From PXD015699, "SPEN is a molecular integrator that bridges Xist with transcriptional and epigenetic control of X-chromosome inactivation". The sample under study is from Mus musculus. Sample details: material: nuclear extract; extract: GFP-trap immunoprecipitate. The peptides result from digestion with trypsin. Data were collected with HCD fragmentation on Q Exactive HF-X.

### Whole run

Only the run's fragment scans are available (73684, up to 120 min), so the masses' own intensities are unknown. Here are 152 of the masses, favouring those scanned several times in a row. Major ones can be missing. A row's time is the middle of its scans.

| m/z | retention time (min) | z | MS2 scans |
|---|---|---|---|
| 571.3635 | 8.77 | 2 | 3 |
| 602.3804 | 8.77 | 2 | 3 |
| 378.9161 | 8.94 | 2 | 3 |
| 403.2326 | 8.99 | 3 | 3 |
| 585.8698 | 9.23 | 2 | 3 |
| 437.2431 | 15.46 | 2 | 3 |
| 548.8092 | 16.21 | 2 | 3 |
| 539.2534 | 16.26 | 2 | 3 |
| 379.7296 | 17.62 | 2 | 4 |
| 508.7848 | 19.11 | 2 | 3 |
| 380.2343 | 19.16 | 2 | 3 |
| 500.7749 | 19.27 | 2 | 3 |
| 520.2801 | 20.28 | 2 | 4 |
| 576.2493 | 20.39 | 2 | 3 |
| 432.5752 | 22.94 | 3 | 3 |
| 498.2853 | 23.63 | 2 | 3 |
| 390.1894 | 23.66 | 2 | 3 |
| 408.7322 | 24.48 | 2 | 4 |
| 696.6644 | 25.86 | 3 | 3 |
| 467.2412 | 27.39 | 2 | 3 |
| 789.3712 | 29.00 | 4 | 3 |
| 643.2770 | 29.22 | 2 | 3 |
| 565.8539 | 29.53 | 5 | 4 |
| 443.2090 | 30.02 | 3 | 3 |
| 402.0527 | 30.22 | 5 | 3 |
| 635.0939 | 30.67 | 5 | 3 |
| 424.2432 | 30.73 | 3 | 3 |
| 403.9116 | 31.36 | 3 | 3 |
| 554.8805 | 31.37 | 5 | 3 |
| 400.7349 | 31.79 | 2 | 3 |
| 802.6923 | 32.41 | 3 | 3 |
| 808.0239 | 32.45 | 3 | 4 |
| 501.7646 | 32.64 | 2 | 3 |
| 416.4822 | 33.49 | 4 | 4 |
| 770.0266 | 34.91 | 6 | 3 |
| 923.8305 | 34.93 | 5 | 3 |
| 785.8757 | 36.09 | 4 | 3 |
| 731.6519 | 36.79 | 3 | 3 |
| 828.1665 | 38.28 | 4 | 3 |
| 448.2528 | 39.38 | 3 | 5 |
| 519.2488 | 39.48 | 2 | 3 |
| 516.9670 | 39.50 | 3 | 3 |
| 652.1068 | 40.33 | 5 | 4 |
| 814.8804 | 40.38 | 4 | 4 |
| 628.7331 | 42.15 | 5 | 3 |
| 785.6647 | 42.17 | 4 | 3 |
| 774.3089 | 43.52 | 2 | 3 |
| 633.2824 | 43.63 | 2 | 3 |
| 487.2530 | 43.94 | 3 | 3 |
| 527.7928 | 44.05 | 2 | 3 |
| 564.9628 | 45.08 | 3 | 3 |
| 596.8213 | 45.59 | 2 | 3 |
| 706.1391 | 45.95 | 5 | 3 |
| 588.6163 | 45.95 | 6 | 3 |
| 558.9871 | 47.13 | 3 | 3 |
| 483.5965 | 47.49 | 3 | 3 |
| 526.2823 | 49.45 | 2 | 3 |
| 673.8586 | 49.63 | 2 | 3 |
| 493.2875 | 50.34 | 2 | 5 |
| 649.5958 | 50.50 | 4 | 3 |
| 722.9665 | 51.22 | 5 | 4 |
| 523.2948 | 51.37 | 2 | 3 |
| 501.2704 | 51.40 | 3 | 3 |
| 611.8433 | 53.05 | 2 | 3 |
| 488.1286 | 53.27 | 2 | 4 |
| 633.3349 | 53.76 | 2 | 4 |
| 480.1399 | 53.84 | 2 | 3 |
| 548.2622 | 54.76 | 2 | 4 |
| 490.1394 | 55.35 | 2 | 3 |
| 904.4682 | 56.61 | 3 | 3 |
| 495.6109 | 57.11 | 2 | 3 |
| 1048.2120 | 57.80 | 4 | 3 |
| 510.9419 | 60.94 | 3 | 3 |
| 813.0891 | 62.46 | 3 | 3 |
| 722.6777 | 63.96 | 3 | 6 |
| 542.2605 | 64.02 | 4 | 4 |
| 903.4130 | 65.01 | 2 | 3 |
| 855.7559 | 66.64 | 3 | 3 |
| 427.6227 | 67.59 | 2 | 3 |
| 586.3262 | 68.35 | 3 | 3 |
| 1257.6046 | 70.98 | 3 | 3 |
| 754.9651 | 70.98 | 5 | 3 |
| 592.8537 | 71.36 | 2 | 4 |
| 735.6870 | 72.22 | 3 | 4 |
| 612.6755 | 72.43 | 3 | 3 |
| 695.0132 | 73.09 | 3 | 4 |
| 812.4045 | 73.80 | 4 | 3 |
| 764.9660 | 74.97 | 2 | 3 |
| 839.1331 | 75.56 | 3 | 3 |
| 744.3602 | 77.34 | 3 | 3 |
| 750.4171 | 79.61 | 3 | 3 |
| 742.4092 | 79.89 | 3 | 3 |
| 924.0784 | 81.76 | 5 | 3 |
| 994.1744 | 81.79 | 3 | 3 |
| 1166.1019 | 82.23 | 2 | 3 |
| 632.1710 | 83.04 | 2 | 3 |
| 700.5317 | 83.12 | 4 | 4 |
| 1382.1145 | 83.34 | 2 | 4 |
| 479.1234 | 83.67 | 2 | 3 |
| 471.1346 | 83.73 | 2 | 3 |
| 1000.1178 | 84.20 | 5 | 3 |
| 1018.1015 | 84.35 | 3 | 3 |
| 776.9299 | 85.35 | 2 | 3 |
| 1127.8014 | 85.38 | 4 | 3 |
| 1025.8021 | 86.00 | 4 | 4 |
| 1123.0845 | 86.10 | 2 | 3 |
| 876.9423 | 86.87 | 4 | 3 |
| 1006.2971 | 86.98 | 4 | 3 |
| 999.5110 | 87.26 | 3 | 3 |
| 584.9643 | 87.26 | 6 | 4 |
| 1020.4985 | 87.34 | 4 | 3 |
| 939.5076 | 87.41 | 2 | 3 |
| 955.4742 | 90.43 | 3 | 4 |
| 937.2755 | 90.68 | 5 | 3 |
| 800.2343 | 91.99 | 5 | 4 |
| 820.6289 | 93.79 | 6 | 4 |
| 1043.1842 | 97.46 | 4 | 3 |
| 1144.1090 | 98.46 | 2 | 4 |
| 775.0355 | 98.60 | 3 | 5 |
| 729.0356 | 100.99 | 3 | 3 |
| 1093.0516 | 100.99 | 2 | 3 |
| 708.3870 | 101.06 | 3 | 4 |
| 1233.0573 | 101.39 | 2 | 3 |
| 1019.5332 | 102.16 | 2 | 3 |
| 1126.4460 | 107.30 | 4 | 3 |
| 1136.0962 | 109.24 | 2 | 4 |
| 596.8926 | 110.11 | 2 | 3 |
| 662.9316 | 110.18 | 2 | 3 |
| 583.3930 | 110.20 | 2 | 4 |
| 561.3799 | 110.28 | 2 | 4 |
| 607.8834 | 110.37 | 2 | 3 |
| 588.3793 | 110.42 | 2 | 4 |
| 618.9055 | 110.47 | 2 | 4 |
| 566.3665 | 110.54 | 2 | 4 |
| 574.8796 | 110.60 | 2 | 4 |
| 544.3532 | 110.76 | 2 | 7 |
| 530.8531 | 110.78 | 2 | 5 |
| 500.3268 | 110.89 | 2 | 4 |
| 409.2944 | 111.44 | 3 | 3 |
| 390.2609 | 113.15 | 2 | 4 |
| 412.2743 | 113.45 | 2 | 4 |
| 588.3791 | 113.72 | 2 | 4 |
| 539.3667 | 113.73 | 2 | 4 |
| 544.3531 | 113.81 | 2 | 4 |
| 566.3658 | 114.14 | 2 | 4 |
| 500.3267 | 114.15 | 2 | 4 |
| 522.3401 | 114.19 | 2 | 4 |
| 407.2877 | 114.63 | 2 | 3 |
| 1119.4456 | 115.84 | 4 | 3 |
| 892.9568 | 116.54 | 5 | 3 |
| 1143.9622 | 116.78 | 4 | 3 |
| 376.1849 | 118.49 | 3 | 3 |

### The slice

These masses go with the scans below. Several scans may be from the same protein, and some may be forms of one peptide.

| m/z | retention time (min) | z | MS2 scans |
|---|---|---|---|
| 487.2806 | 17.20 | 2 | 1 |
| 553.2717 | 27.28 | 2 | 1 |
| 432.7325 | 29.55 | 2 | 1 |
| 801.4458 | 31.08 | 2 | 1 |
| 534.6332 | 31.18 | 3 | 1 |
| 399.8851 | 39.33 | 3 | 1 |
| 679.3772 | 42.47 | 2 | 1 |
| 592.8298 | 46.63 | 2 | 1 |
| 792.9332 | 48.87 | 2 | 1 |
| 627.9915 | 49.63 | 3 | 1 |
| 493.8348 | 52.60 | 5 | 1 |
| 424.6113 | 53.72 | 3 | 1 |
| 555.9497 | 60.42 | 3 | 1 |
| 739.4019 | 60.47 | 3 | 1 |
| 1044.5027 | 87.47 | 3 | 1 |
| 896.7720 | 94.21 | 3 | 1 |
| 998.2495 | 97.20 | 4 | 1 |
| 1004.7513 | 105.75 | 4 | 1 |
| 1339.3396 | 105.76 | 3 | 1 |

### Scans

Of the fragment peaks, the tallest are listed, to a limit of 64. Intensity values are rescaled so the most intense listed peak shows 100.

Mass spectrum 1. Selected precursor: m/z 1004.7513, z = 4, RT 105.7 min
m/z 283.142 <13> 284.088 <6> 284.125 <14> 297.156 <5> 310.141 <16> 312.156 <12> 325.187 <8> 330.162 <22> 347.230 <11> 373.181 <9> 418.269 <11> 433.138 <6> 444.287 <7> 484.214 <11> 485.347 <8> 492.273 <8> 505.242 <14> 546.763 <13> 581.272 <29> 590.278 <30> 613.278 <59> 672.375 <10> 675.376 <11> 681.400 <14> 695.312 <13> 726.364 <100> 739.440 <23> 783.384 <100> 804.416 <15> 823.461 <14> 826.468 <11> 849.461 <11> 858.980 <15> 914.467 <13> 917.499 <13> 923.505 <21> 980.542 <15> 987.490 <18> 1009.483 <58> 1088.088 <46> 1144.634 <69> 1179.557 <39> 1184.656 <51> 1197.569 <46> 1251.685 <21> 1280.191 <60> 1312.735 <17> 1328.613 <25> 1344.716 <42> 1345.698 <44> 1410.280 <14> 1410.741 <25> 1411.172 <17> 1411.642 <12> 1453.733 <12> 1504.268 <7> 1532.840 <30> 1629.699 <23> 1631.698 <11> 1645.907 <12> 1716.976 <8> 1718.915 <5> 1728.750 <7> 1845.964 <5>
Candidate: (ac)-MRGPELGPETSMEGDVLDTLEALGYKGPLLEEQALSK, probability 99%
Marked peaks: b7 (783.384) | b6 (726.364) | y21^2 (1144.634) | y24^2 (1280.191) | b5 (613.278) | b9 (1009.483) | y11 (1184.656) | y20^2 (1088.088) | b11 (1197.569) | y25^2 (1344.716) | b11-H2O (1179.557) | b11-H2O^2 (590.278) | y14 (1532.840) | b12 (1328.613) | b15 (1629.699) | b2 (330.162) | y17^2 (923.505) | y23^2 (1251.685) | y12 (1312.735) | y7 (804.416) | y16^2 (858.980) | internal GPE (284.125) | b9^2 (505.242) | y15^2 (823.461) | y8 (917.499) | b10-H2O^2 (546.763) | b2-H2O (312.156) | y27^2 (1453.733) | y15 (1645.907) | y3 (347.230) | y6 (675.376) | y4 (418.269) | y16 (1716.976) | y28^2 (1504.268) | b16 (1728.750) | internal MEGD (433.138)

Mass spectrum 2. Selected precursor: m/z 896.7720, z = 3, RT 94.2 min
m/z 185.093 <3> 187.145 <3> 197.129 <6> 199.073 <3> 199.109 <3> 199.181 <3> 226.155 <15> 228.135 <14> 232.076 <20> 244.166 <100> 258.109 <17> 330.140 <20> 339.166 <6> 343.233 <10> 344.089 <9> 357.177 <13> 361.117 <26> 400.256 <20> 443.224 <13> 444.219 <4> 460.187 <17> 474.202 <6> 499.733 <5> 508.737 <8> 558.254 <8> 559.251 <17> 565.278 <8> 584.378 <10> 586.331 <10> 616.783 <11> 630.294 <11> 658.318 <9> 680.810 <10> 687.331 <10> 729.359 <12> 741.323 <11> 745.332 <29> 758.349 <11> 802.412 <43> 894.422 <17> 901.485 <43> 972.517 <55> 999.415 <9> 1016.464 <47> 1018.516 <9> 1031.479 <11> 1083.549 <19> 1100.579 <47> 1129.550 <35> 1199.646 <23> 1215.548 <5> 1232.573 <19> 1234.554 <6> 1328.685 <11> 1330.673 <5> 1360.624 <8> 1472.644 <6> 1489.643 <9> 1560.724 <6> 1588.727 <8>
Candidate: NSQLDKNSEICQEVQAVCDALGVPK, probability 99%
Marked peaks: y2 (244.166) | y10 (972.517) | b9 (1016.464) | y11 (1100.579) | y9 (901.485) | y8 (802.412) | b10 (1129.550) | b13^2 (745.332) | internal CQE (361.117) | y12 (1199.646) | internal CQ (232.076) | b3 (330.140) | y4 (400.256) | y11-NH3 (1083.549) | b11 (1232.573) | internal QE (258.109) | b16^2 (894.422) | internal CQEV (460.187) | y2-H2O (226.155) | internal VQ (228.135) | b4 (443.224) | internal QLD (357.177) | y13 (1328.685) | b11^2 (616.783) | b12^2 (680.810) | y3 (343.233) | y6 (584.378) | b13 (1489.643) | b14 (1588.727) | b5 (558.254) | b10^2 (565.278) | b12 (1360.624) | b9^2 (508.737) | internal VP (197.129) | b13-NH3 (1472.644) | internal EICQ (474.202) | a14 (1560.724) | b11-NH3 (1215.548) | b9-H2O^2 (499.733) | b8^2 (444.219)

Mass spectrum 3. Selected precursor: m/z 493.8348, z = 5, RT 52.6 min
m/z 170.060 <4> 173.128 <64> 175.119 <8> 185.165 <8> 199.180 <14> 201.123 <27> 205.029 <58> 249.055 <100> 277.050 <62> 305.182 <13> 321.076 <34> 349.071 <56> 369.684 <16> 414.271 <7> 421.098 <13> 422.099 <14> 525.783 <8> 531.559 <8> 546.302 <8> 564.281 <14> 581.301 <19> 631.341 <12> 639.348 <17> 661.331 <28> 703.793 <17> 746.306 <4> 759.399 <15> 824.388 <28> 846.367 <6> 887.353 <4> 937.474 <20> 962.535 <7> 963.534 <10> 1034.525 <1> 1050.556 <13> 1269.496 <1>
Candidate: LSSESHHGGS(ph)PIHWVLPAGMSAK, probability 60%; alternatively LSSES(ph)HHGGSPIHWVLPAGMSAK, probability 10%; alternatively LSS(ph)ESHHGGSPIHWVLPAGMSAK, probability 10%
Too few site-determining ions to place the modification firmly.
Marked peaks for the first candidate: a2 (173.128) | y7 (661.331) | b2 (201.123) | b13^2 (703.793) | y6 (564.281) | y3 (305.182) | b14^3 (531.559) | b15^2 (846.367)

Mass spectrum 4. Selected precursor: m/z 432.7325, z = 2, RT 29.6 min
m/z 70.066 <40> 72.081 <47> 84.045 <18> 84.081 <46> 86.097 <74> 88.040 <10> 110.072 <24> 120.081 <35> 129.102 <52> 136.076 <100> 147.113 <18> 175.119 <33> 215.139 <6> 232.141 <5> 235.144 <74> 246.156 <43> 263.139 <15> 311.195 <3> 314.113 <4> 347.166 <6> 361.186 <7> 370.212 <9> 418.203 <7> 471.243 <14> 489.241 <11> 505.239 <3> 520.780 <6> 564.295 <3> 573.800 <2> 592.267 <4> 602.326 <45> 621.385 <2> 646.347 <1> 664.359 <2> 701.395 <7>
Candidate: YVLQDAR, probability 99%
Marked peaks: Imm-Y (136.076) | a2 (235.144) | Imm-L/I (86.097) | Imm-V (72.081) | y5 (602.326) | y2 (246.156) | y1 (175.119) | Imm-Q-NH3 (84.045) | b2 (263.139) | y4 (489.241) | Imm-D (88.040) | y3 (361.186) | y6 (701.395)

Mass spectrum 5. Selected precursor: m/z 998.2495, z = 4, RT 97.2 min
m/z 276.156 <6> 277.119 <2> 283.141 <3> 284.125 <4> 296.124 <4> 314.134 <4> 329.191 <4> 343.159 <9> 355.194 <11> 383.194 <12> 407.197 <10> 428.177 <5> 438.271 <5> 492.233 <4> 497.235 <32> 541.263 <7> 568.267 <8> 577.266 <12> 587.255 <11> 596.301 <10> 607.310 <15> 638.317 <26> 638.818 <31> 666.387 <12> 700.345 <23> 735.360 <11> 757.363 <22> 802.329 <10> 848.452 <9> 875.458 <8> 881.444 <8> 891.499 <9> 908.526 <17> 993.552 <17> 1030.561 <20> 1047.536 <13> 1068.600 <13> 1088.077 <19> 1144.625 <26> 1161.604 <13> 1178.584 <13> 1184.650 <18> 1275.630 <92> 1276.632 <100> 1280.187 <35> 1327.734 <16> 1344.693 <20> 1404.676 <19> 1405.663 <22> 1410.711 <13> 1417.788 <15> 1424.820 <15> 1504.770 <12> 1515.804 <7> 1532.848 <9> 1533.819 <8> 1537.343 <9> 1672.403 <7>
Compared with scan 1, this peptide measures about 26.01 Da lighter. The peaks in common include that scan's y11, y14, y20^2, y21^2, y24^2 and y25^2. Shifted by that mass, divided by the ion's charge: scan 1's b6 to 700.345, b7 to 757.363, b9^2 to 492.233.
Candidate: M(ox)RGPELGPETSMEGDVLDTLEALGYKGPLLEEQALSK, probability 90%
Marked peaks: y24^2 (1280.187) | y21^2 (1144.625) | b6 (700.345) | b7 (757.363) | y25^2 (1344.693) | y9 (1030.561) | y20^2 (1088.077) | y11 (1184.650) | b11-H2O^2 (577.266) | b5 (587.255) | b15^2 (802.329) | y14 (1532.848) | b3-H2O (343.159) | y14-NH3 (1515.804) | b9^2 (492.233) | internal GPE (284.125)

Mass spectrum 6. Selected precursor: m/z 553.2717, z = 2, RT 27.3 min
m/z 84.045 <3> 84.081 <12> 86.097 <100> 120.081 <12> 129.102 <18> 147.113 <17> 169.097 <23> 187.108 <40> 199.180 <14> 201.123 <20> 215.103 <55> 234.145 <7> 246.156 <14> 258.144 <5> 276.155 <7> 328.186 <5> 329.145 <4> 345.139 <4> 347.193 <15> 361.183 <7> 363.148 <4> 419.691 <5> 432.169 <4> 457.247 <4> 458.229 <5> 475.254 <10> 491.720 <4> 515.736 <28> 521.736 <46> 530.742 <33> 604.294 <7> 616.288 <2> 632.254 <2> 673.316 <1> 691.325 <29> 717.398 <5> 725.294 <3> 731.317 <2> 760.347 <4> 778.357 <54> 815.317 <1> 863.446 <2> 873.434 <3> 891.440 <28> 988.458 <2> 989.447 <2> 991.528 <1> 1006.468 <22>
Candidate: VDLSSEQAEK, probability 99%
Marked peaks: Imm-L/I (86.097) | b2 (215.103) | y7 (778.357) | a2 (187.108) | y6 (691.325) | y8 (891.440) | y9 (1006.468) | internal LS (201.123) | y1-H2O (129.102) | y1 (147.113) | y3 (347.193) | Imm-K-NH3 (84.081) | y4 (475.254) | y2 (276.155) | y5 (604.294) | y2-H2O (258.144) | b3 (328.186) | y4-NH3 (458.229) | internal SEQ (345.139) | y7-H2O (760.347) | internal SSEQ (432.169) | internal EQA (329.145) | y8-H2O (873.434) | Imm-E-H2O (84.045) | y9-H2O (988.458) | y9-NH3 (989.447) | y6-H2O (673.316)

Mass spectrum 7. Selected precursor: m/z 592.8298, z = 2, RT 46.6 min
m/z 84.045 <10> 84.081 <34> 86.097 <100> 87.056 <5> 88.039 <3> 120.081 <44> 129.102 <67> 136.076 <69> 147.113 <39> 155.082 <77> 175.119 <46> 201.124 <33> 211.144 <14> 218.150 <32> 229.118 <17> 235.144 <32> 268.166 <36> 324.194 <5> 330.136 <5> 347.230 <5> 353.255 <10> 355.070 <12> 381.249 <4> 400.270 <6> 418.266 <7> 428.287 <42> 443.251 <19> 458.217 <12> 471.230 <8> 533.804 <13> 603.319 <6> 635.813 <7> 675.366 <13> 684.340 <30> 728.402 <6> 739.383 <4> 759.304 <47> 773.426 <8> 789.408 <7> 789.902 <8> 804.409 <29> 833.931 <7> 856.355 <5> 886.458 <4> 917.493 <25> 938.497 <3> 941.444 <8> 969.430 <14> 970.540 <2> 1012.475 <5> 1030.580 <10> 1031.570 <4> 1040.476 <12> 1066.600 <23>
Compared with scan 1, the neutral mass is about 2831.33 Da lighter. The peaks in common include scan 1's y3, y4, y6, y7 and y8.
Candidate: GPLLEEQALSK, probability 99%
Marked peaks: Imm-L/I (86.097) | b2 (155.082) | y1-H2O (129.102) | y1 (147.113) | b3 (268.166) | Imm-K-NH3 (84.081) | y7 (804.409) | y8 (917.493) | y6 (675.366) | a4 (353.255) | y9 (1030.580) | Imm-E-H2O (84.045) | y4 (418.266) | y3 (347.230) | b4 (381.249)

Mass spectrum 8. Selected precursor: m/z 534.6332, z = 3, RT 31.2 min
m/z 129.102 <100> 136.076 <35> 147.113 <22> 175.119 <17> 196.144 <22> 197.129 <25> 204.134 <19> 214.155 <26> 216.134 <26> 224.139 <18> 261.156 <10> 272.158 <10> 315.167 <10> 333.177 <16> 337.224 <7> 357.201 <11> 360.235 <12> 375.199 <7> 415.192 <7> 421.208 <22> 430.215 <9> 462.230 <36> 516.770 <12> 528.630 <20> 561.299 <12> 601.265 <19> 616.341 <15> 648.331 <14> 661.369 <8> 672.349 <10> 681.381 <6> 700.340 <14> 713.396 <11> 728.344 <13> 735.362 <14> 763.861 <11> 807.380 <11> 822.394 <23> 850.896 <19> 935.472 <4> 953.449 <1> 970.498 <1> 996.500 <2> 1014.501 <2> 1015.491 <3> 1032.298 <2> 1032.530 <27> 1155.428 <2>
Candidate: QLISKPLSSSVSNNK, probability 99%
Marked peaks: y1-H2O (129.102) | y4 (462.230) | y10 (1032.530) | a2 (214.155) | y8 (822.394) | y1 (147.113) | p-H2O^3 (528.630) | b2-H2O (224.139) | y6 (648.331) | y7 (735.362) | y10^2 (516.770) | y5 (561.299) | y2 (261.156) | y3 (375.199) | b3-H2O (337.224) | internal VSNN (415.192) | y9 (935.472)

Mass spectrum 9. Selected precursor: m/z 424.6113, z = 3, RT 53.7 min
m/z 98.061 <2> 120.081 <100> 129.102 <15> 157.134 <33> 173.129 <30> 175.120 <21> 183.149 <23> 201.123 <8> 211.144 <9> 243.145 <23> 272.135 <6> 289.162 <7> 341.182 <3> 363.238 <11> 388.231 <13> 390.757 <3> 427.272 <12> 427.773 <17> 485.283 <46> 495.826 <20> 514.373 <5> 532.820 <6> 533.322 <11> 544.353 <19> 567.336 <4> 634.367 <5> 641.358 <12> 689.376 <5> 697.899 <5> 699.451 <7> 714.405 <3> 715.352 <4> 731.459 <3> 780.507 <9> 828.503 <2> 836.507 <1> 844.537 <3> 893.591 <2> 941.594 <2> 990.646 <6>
Candidate: ALPPLPRPVALK, probability 90%
Marked peaks: a2 (157.134) | y9^2 (495.826) | y10^2 (544.353) | y1-H2O (129.102) | y10^3 (363.238) | y7 (780.507) | y9 (990.646) | y7^2 (390.757) | y8 (893.591) | b9 (941.594)

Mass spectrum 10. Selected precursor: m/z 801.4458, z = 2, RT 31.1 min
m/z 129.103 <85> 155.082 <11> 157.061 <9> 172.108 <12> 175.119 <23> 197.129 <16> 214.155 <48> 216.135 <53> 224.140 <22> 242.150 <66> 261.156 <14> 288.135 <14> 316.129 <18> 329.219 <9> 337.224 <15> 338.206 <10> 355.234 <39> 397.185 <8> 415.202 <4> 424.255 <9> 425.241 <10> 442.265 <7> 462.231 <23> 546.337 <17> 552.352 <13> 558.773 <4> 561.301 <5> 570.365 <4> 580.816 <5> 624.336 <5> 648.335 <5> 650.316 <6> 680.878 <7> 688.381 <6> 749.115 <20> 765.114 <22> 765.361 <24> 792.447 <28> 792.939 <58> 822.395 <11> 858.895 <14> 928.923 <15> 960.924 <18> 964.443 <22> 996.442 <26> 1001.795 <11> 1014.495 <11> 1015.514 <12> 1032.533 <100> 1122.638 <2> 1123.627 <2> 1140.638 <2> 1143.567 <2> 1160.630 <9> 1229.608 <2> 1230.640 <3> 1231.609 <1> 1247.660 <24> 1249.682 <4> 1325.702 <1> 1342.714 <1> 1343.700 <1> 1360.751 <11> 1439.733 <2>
Same neutral mass as scan 8, in a different charge state and at about the same time. The peaks in common include that scan's y2, y4, y5, y6, y8 and y10.
Candidate: QLISKPLSSSVSNNK, probability 99%
Marked peaks: y10 (1032.533) | y1-H2O (129.103) | b2 (242.150) | p-NH3^2 (792.939) | internal SK (216.135) | a2 (214.155) | b3 (355.234) | p-H2O^2 (792.447) | y12 (1247.660) | y4 (462.231) | b2-H2O (224.140) | b3-H2O (337.224) | y2 (261.156) | b5-H2O (552.352) | y10-NH3 (1015.514) | y8 (822.395) | y13 (1360.751) | b4-NH3 (425.241) | b3-NH3 (338.206) | y11 (1160.630) | internal ISK (329.219) | b4-H2O (424.255) | y13^2 (680.878) | b4 (442.265) | y12^2 (624.336) | y6 (648.335) | y11^2 (580.816) | y5 (561.301) | b5 (570.365) | y12-NH3 (1230.640) | b11-NH3 (1123.627)

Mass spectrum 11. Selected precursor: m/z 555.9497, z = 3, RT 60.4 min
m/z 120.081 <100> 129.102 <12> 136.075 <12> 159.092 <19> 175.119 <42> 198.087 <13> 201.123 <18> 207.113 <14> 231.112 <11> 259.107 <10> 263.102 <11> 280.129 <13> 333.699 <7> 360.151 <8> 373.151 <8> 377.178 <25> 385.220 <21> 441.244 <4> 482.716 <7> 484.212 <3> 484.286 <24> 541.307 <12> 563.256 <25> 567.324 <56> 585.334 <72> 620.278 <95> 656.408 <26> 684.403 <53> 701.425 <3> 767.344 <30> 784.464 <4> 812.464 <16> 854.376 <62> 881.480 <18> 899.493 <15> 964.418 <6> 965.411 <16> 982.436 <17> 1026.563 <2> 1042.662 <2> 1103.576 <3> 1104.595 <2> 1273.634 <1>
Candidate: RLDVTVQSFGWSDR, probability 99%
Marked peaks: Imm-F (120.081) | y5 (620.278) | b5 (585.334) | y7 (854.376) | b5-H2O (567.324) | b6 (684.403) | y1 (175.119) | y6 (767.344) | a6 (656.408) | y4 (563.256) | y3 (377.178) | b4 (484.286) | b3 (385.220) | Imm-W (159.092) | internal VT (201.123) | b8-H2O (881.480) | y8 (982.436) | b7 (812.464) | y8-NH3 (965.411) | b8 (899.493) | y3-NH3 (360.151) | b6-H2O^2 (333.699) | y8-H2O^2 (482.716) | y8-H2O (964.418) | a7 (784.464) | b8-H2O^2 (441.244) | b10 (1103.576)

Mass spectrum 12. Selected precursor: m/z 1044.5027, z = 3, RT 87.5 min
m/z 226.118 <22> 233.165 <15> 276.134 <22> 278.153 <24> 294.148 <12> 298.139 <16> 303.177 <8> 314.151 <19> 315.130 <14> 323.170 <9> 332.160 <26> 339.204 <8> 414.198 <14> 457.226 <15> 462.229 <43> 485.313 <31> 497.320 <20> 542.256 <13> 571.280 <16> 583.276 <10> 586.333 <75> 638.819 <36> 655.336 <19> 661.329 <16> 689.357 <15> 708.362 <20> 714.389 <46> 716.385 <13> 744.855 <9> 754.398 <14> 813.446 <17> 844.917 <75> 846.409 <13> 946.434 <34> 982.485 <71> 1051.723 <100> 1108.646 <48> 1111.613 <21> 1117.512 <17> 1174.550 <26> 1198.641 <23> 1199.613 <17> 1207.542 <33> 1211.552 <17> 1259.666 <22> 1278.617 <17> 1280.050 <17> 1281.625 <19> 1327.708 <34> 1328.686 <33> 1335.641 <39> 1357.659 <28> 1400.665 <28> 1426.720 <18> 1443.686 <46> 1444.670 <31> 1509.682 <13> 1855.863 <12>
Candidate: GELRDTILDWEDSLPDRDLMLADEASR, probability 90%
Marked peaks: y15^2 (844.917) | y25^3 (982.485) | b12 (1443.686) | y4 (462.229) | b23^2 (1335.641) | y11^2 (638.819) | b10 (1199.613) | y19^2 (1117.512) | b5 (571.280) | b16 (1855.863) | y13^2 (744.855)

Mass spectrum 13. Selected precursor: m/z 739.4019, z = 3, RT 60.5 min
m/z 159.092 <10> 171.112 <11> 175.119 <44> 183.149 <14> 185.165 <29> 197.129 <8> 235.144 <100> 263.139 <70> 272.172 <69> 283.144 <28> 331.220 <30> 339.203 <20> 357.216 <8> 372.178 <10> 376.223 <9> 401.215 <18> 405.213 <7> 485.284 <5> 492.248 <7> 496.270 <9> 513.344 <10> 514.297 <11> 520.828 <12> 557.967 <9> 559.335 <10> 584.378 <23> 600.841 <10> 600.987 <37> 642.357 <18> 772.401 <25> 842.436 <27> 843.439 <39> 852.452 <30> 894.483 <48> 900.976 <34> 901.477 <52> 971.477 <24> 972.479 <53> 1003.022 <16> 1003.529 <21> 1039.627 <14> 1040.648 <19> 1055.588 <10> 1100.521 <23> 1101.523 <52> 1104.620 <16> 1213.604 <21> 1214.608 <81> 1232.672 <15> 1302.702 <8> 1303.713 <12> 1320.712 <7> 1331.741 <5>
Candidate: unknown
Some peaks fit a peptide that may have been co-isolated: YVLEEAEQLEPR/2 at m/z 738.37, with y1 (175.119) | b2 (263.139) | y2 (272.172) | b3 (376.223) | y3 (401.215) | y4 (514.297) | y5 (642.357) | y7 (842.436) | y8 (971.477) | y9 (1100.521) | y10 (1213.604)

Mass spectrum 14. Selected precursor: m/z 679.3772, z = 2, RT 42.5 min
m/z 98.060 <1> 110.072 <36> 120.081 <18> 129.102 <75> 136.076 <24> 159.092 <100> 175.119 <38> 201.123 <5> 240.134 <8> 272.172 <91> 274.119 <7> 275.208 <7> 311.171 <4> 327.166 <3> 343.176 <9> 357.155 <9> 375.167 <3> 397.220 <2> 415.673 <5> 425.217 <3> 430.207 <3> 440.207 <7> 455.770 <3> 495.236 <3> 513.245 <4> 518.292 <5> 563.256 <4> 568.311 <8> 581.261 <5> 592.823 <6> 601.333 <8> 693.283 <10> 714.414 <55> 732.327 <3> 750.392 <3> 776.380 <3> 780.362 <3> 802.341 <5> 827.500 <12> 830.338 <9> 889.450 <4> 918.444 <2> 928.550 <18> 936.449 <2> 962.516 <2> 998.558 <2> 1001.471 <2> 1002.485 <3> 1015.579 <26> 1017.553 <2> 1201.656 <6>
Candidate: GVWSTLPVNEKK, probability 99%
Marked peaks: Imm-W (159.092) | a2 (129.102) | y6 (714.414) | y9 (1015.579) | y8 (928.550) | y7 (827.500) | internal WST-H2O (357.155) | b3 (343.176) | internal PVNEK (568.311) | y10^2 (601.333) | y2 (275.208) | internal WS (274.119) | y10 (1201.656) | y10-NH3^2 (592.823) | y4 (518.292) | b5-H2O (513.245) | internal PVN (311.171) | y8-H2O^2 (455.770) | internal WST (375.167) | b4 (430.207) | y9-NH3 (998.558)

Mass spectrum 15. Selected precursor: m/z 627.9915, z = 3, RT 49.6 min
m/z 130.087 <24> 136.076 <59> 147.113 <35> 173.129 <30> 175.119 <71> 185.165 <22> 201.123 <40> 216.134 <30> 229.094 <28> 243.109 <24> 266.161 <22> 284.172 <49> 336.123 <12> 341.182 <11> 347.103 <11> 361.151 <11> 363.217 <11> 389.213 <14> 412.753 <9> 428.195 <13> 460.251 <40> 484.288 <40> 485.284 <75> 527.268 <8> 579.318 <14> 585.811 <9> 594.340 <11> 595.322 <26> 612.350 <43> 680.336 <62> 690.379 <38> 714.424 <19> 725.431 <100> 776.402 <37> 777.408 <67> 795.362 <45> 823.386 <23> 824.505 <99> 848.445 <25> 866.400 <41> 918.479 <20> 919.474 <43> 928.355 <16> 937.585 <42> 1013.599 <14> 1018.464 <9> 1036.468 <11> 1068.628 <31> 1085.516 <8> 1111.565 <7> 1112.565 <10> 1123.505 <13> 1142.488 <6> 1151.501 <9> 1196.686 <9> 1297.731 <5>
Candidate: GANNNNTQMIVLQSLHK, probability 99%
Marked peaks: y6 (725.431) | y7 (824.505) | y2 (284.172) | y5 (612.350) | y8 (937.585) | y4 (484.288) | y1 (147.113) | y9 (1068.628) | y5-NH3 (595.322) | y1-NH3 (130.087) | b3 (243.109) | y2-H2O (266.161) | b9-NH3 (928.355) | y5-H2O (594.340) | y6^2 (363.217) | y7^2 (412.753) | y10 (1196.686) | y11 (1297.731)

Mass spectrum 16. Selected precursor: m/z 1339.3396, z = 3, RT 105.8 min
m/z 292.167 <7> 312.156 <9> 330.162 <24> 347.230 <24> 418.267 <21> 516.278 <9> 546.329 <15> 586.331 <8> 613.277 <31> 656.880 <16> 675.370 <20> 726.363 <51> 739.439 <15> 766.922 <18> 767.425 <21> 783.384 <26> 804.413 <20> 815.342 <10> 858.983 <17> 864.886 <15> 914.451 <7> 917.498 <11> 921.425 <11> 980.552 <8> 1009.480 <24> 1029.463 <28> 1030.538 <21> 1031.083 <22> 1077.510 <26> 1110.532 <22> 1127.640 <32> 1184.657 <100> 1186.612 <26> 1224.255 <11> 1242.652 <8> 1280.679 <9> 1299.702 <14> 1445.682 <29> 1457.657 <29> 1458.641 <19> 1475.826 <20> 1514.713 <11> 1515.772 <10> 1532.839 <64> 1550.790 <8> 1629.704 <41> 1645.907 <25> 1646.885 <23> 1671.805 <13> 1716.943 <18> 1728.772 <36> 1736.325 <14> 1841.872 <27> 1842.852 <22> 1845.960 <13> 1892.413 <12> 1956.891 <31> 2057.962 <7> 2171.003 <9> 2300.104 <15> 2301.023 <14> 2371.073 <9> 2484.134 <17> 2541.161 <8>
The same neutral mass as scan 1, in a different charge state and at about the same time. Shared peaks include that scan's y6, y7, y8, y11, y14, y15, y16 and y16^2.
Candidate: (ac)-MRGPELGPETSMEGDVLDTLEALGYKGPLLEEQALSK, probability 99%
Marked peaks: y11 (1184.657) | y14 (1532.839) | b6 (726.363) | b15 (1629.704) | b16 (1728.772) | y10 (1127.640) | b18 (1956.891) | b5 (613.277) | b13 (1457.657) | b19^2 (1029.463) | b17 (1841.872) | b7 (783.384) | b20-NH3^2 (1077.510) | y15 (1645.907) | b2 (330.162) | b9 (1009.480) | y3 (347.230) | b10 (1110.532) | y4 (418.267) | y14^2 M+1 (767.425) | y7 (804.413) | y13 (1475.826) | y6 (675.370) | y14^2 (766.922) | y16 (1716.943) | b23 (2484.134) | y16^2 (858.983) | y12^2 (656.880) | y5 (546.329) | b16^2 (864.886) | y8 (917.498) | b17^2 (921.425) | b15^2 (815.342) | b22 (2371.073) | b20 (2171.003) | b24 (2541.161) | y23-H2O^2 (1242.652) | internal YK (292.167)

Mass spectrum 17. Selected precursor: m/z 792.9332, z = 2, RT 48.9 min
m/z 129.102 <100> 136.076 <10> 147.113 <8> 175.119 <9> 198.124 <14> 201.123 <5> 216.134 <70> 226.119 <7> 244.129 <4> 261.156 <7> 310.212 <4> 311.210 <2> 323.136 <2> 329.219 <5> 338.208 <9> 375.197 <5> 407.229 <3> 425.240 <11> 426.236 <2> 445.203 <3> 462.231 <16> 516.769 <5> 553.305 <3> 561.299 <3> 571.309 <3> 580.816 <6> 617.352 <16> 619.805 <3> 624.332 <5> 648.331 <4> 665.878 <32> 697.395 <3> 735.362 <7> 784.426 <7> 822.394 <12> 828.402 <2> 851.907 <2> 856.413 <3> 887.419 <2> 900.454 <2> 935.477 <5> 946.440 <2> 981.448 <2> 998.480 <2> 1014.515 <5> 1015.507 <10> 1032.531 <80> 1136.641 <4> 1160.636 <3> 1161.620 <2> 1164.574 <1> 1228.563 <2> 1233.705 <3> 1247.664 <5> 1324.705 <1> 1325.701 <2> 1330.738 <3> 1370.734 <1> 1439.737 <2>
Against scan 10, the neutral mass is about 17.03 Da lighter. The peaks in common include scan 10's y5, y6, y8, y10, y11, y11^2, y12 and y12^2. Moved by the same mass: scan 10's b3 to 338.208, b4 to 425.240.
Candidate: (pyro)-QLISKPLSSSVSNNK, probability 99%
Marked peaks: y1-H2O (129.102) | y10 (1032.531) | internal SK (216.134) | y4 (462.231) | internal SK-H2O (198.124) | y8 (822.394) | b4 (425.240) | y10-NH3 (1015.507) | b3 (338.208) | y1 (147.113) | y7 (735.362) | y2 (261.156) | p-NH3^2 (784.426) | y11^2 (580.816) | internal IS (201.123) | y10^2 (516.769) | y3 (375.197) | y12^2 (624.332) | y9 (935.477) | internal ISK (329.219) | y10-H2O (1014.515) | y12 (1247.664) | a3 (310.212) | y2-NH3 (244.129) | y6 (648.331) | y5 (561.299) | b4-H2O (407.229) | y11 (1160.636) | y4-NH3 (445.203) | internal PLSSSV (571.309) | b13 M+1 (1325.701) | b13 (1324.705)

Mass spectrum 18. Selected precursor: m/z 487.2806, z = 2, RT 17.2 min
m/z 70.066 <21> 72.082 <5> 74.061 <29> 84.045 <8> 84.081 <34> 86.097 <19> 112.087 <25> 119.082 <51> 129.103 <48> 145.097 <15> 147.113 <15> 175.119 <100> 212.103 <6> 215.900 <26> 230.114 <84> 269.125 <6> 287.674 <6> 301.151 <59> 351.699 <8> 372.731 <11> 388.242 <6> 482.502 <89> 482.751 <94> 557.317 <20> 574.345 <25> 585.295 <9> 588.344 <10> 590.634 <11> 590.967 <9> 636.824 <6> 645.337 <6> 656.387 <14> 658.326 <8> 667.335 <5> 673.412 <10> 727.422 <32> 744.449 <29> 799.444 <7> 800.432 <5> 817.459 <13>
Candidate: TQAVVSGRR, probability 99%
Marked peaks: y1 (175.119) | b2 (230.114) | b3 (301.151) | y7-NH3 (727.422) | a1 (74.061) | y7 (744.449) | y5 (574.345) | Imm-R-NH3 (112.087) | y5-NH3 (557.317) | y6-NH3 (656.387) | y7^2 (372.731) | y6 (673.412) | Imm-Q-NH3 (84.045) | b8 (799.444) | b2-H2O (212.103) | y5^2 (287.674) | y3 (388.242) | Imm-V (72.082)

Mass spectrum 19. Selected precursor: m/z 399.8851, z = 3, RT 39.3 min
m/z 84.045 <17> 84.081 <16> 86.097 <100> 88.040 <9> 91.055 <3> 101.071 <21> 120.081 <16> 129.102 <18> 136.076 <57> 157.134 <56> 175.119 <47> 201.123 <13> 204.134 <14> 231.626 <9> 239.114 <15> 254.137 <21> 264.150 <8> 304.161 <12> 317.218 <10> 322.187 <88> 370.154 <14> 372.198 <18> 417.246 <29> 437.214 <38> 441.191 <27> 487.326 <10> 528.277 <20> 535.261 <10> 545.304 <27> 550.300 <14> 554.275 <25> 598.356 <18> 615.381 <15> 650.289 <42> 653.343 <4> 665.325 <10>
Candidate: THMALVQLER, probability 99%
Marked peaks: Imm-L/I (86.097) | y1 (175.119) | y3 (417.246) | b4 (441.191) | y4 (545.304) | b5 (554.275) | Imm-Q (101.071) | y4-NH3 (528.277) | Imm-E-H2O (84.045) | b2 (239.114) | b3 (370.154) | y2 (304.161) | y4-H2O^2 (264.150) | b6 (653.343)
Probably mixed in: GRGTYDLDFR/3 at m/z 400.53, with y2 (322.187) | b4 (372.198) | y3 (437.214) | b5 (535.261) | y4 (550.300) | b6 (650.289) | y5 (665.325)

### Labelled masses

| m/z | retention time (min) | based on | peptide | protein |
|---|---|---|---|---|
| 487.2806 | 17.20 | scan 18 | TQAVVSGRR | Ythdc1 |
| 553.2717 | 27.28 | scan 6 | VDLSSEQAEK | Fam98b |
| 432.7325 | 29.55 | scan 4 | YVLQDAR | Ythdc1 |
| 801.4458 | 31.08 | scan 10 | QLISKPLSSSVSNNK | Ythdc1 |
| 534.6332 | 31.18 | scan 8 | QLISKPLSSSVSNNK | Ythdc1 |
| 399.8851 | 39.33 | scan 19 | THMALVQLER | Sirt6 |
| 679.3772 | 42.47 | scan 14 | GVWSTLPVNEKK | Ythdc1 |
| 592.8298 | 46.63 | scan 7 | GPLLEEQALSK | Fam98b |
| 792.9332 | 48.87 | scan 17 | (pyro)-QLISKPLSSSVSNNK | Ythdc1 |
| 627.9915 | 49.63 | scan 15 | GANNNNTQMIVLQSLHK | Eomes |
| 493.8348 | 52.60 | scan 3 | LSSESHHGGS(ph)PIHWVLPAGMSAK (site uncertain) | Ythdc1 |
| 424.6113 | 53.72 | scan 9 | ALPPLPRPVALK | Sirt6 |
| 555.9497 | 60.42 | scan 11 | RLDVTVQSFGWSDR | Fam98b (or a close relative) |
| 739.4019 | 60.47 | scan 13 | unknown | - |
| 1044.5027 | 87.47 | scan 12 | GELRDTILDWEDSLPDRDLMLADEASR | Sirt6 |
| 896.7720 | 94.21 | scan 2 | NSQLDKNSEICQEVQAVCDALGVPK | Fam98b |
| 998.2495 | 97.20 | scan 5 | M(ox)RGPELGPETSMEGDVLDTLEALGYKGPLLEEQALSK | Fam98b |
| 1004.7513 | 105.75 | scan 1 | (ac)-MRGPELGPETSMEGDVLDTLEALGYKGPLLEEQALSK | Fam98b |
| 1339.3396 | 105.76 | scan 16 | (ac)-MRGPELGPETSMEGDVLDTLEALGYKGPLLEEQALSK | Fam98b |

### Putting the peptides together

- Scans 1, 2, 5, 6, 7, 11 and 16: 5 peptides of Protein FAM98B (Fam98b, Q80VD1). These scans cover residues 1-37, 137-161, 197-206 and 228-241 of its 429 residues. 1 of the peptides could also come from a close relative.
- Scans 3, 4, 8, 10, 14, 17 and 18: 5 peptides of YTH domain-containing protein 1 (Ythdc1, E9Q5K9). These scans cover residues 68-82, 351-357, 376-387, 416-438 and 676-684 of its 736 residues.
- Scans 9, 12 and 19: 3 peptides of NAD-dependent protein deacylase sirtuin-6 (Sirt6, P59941). These scans cover residues 94-103, 179-205 and 285-296 of its 334 residues.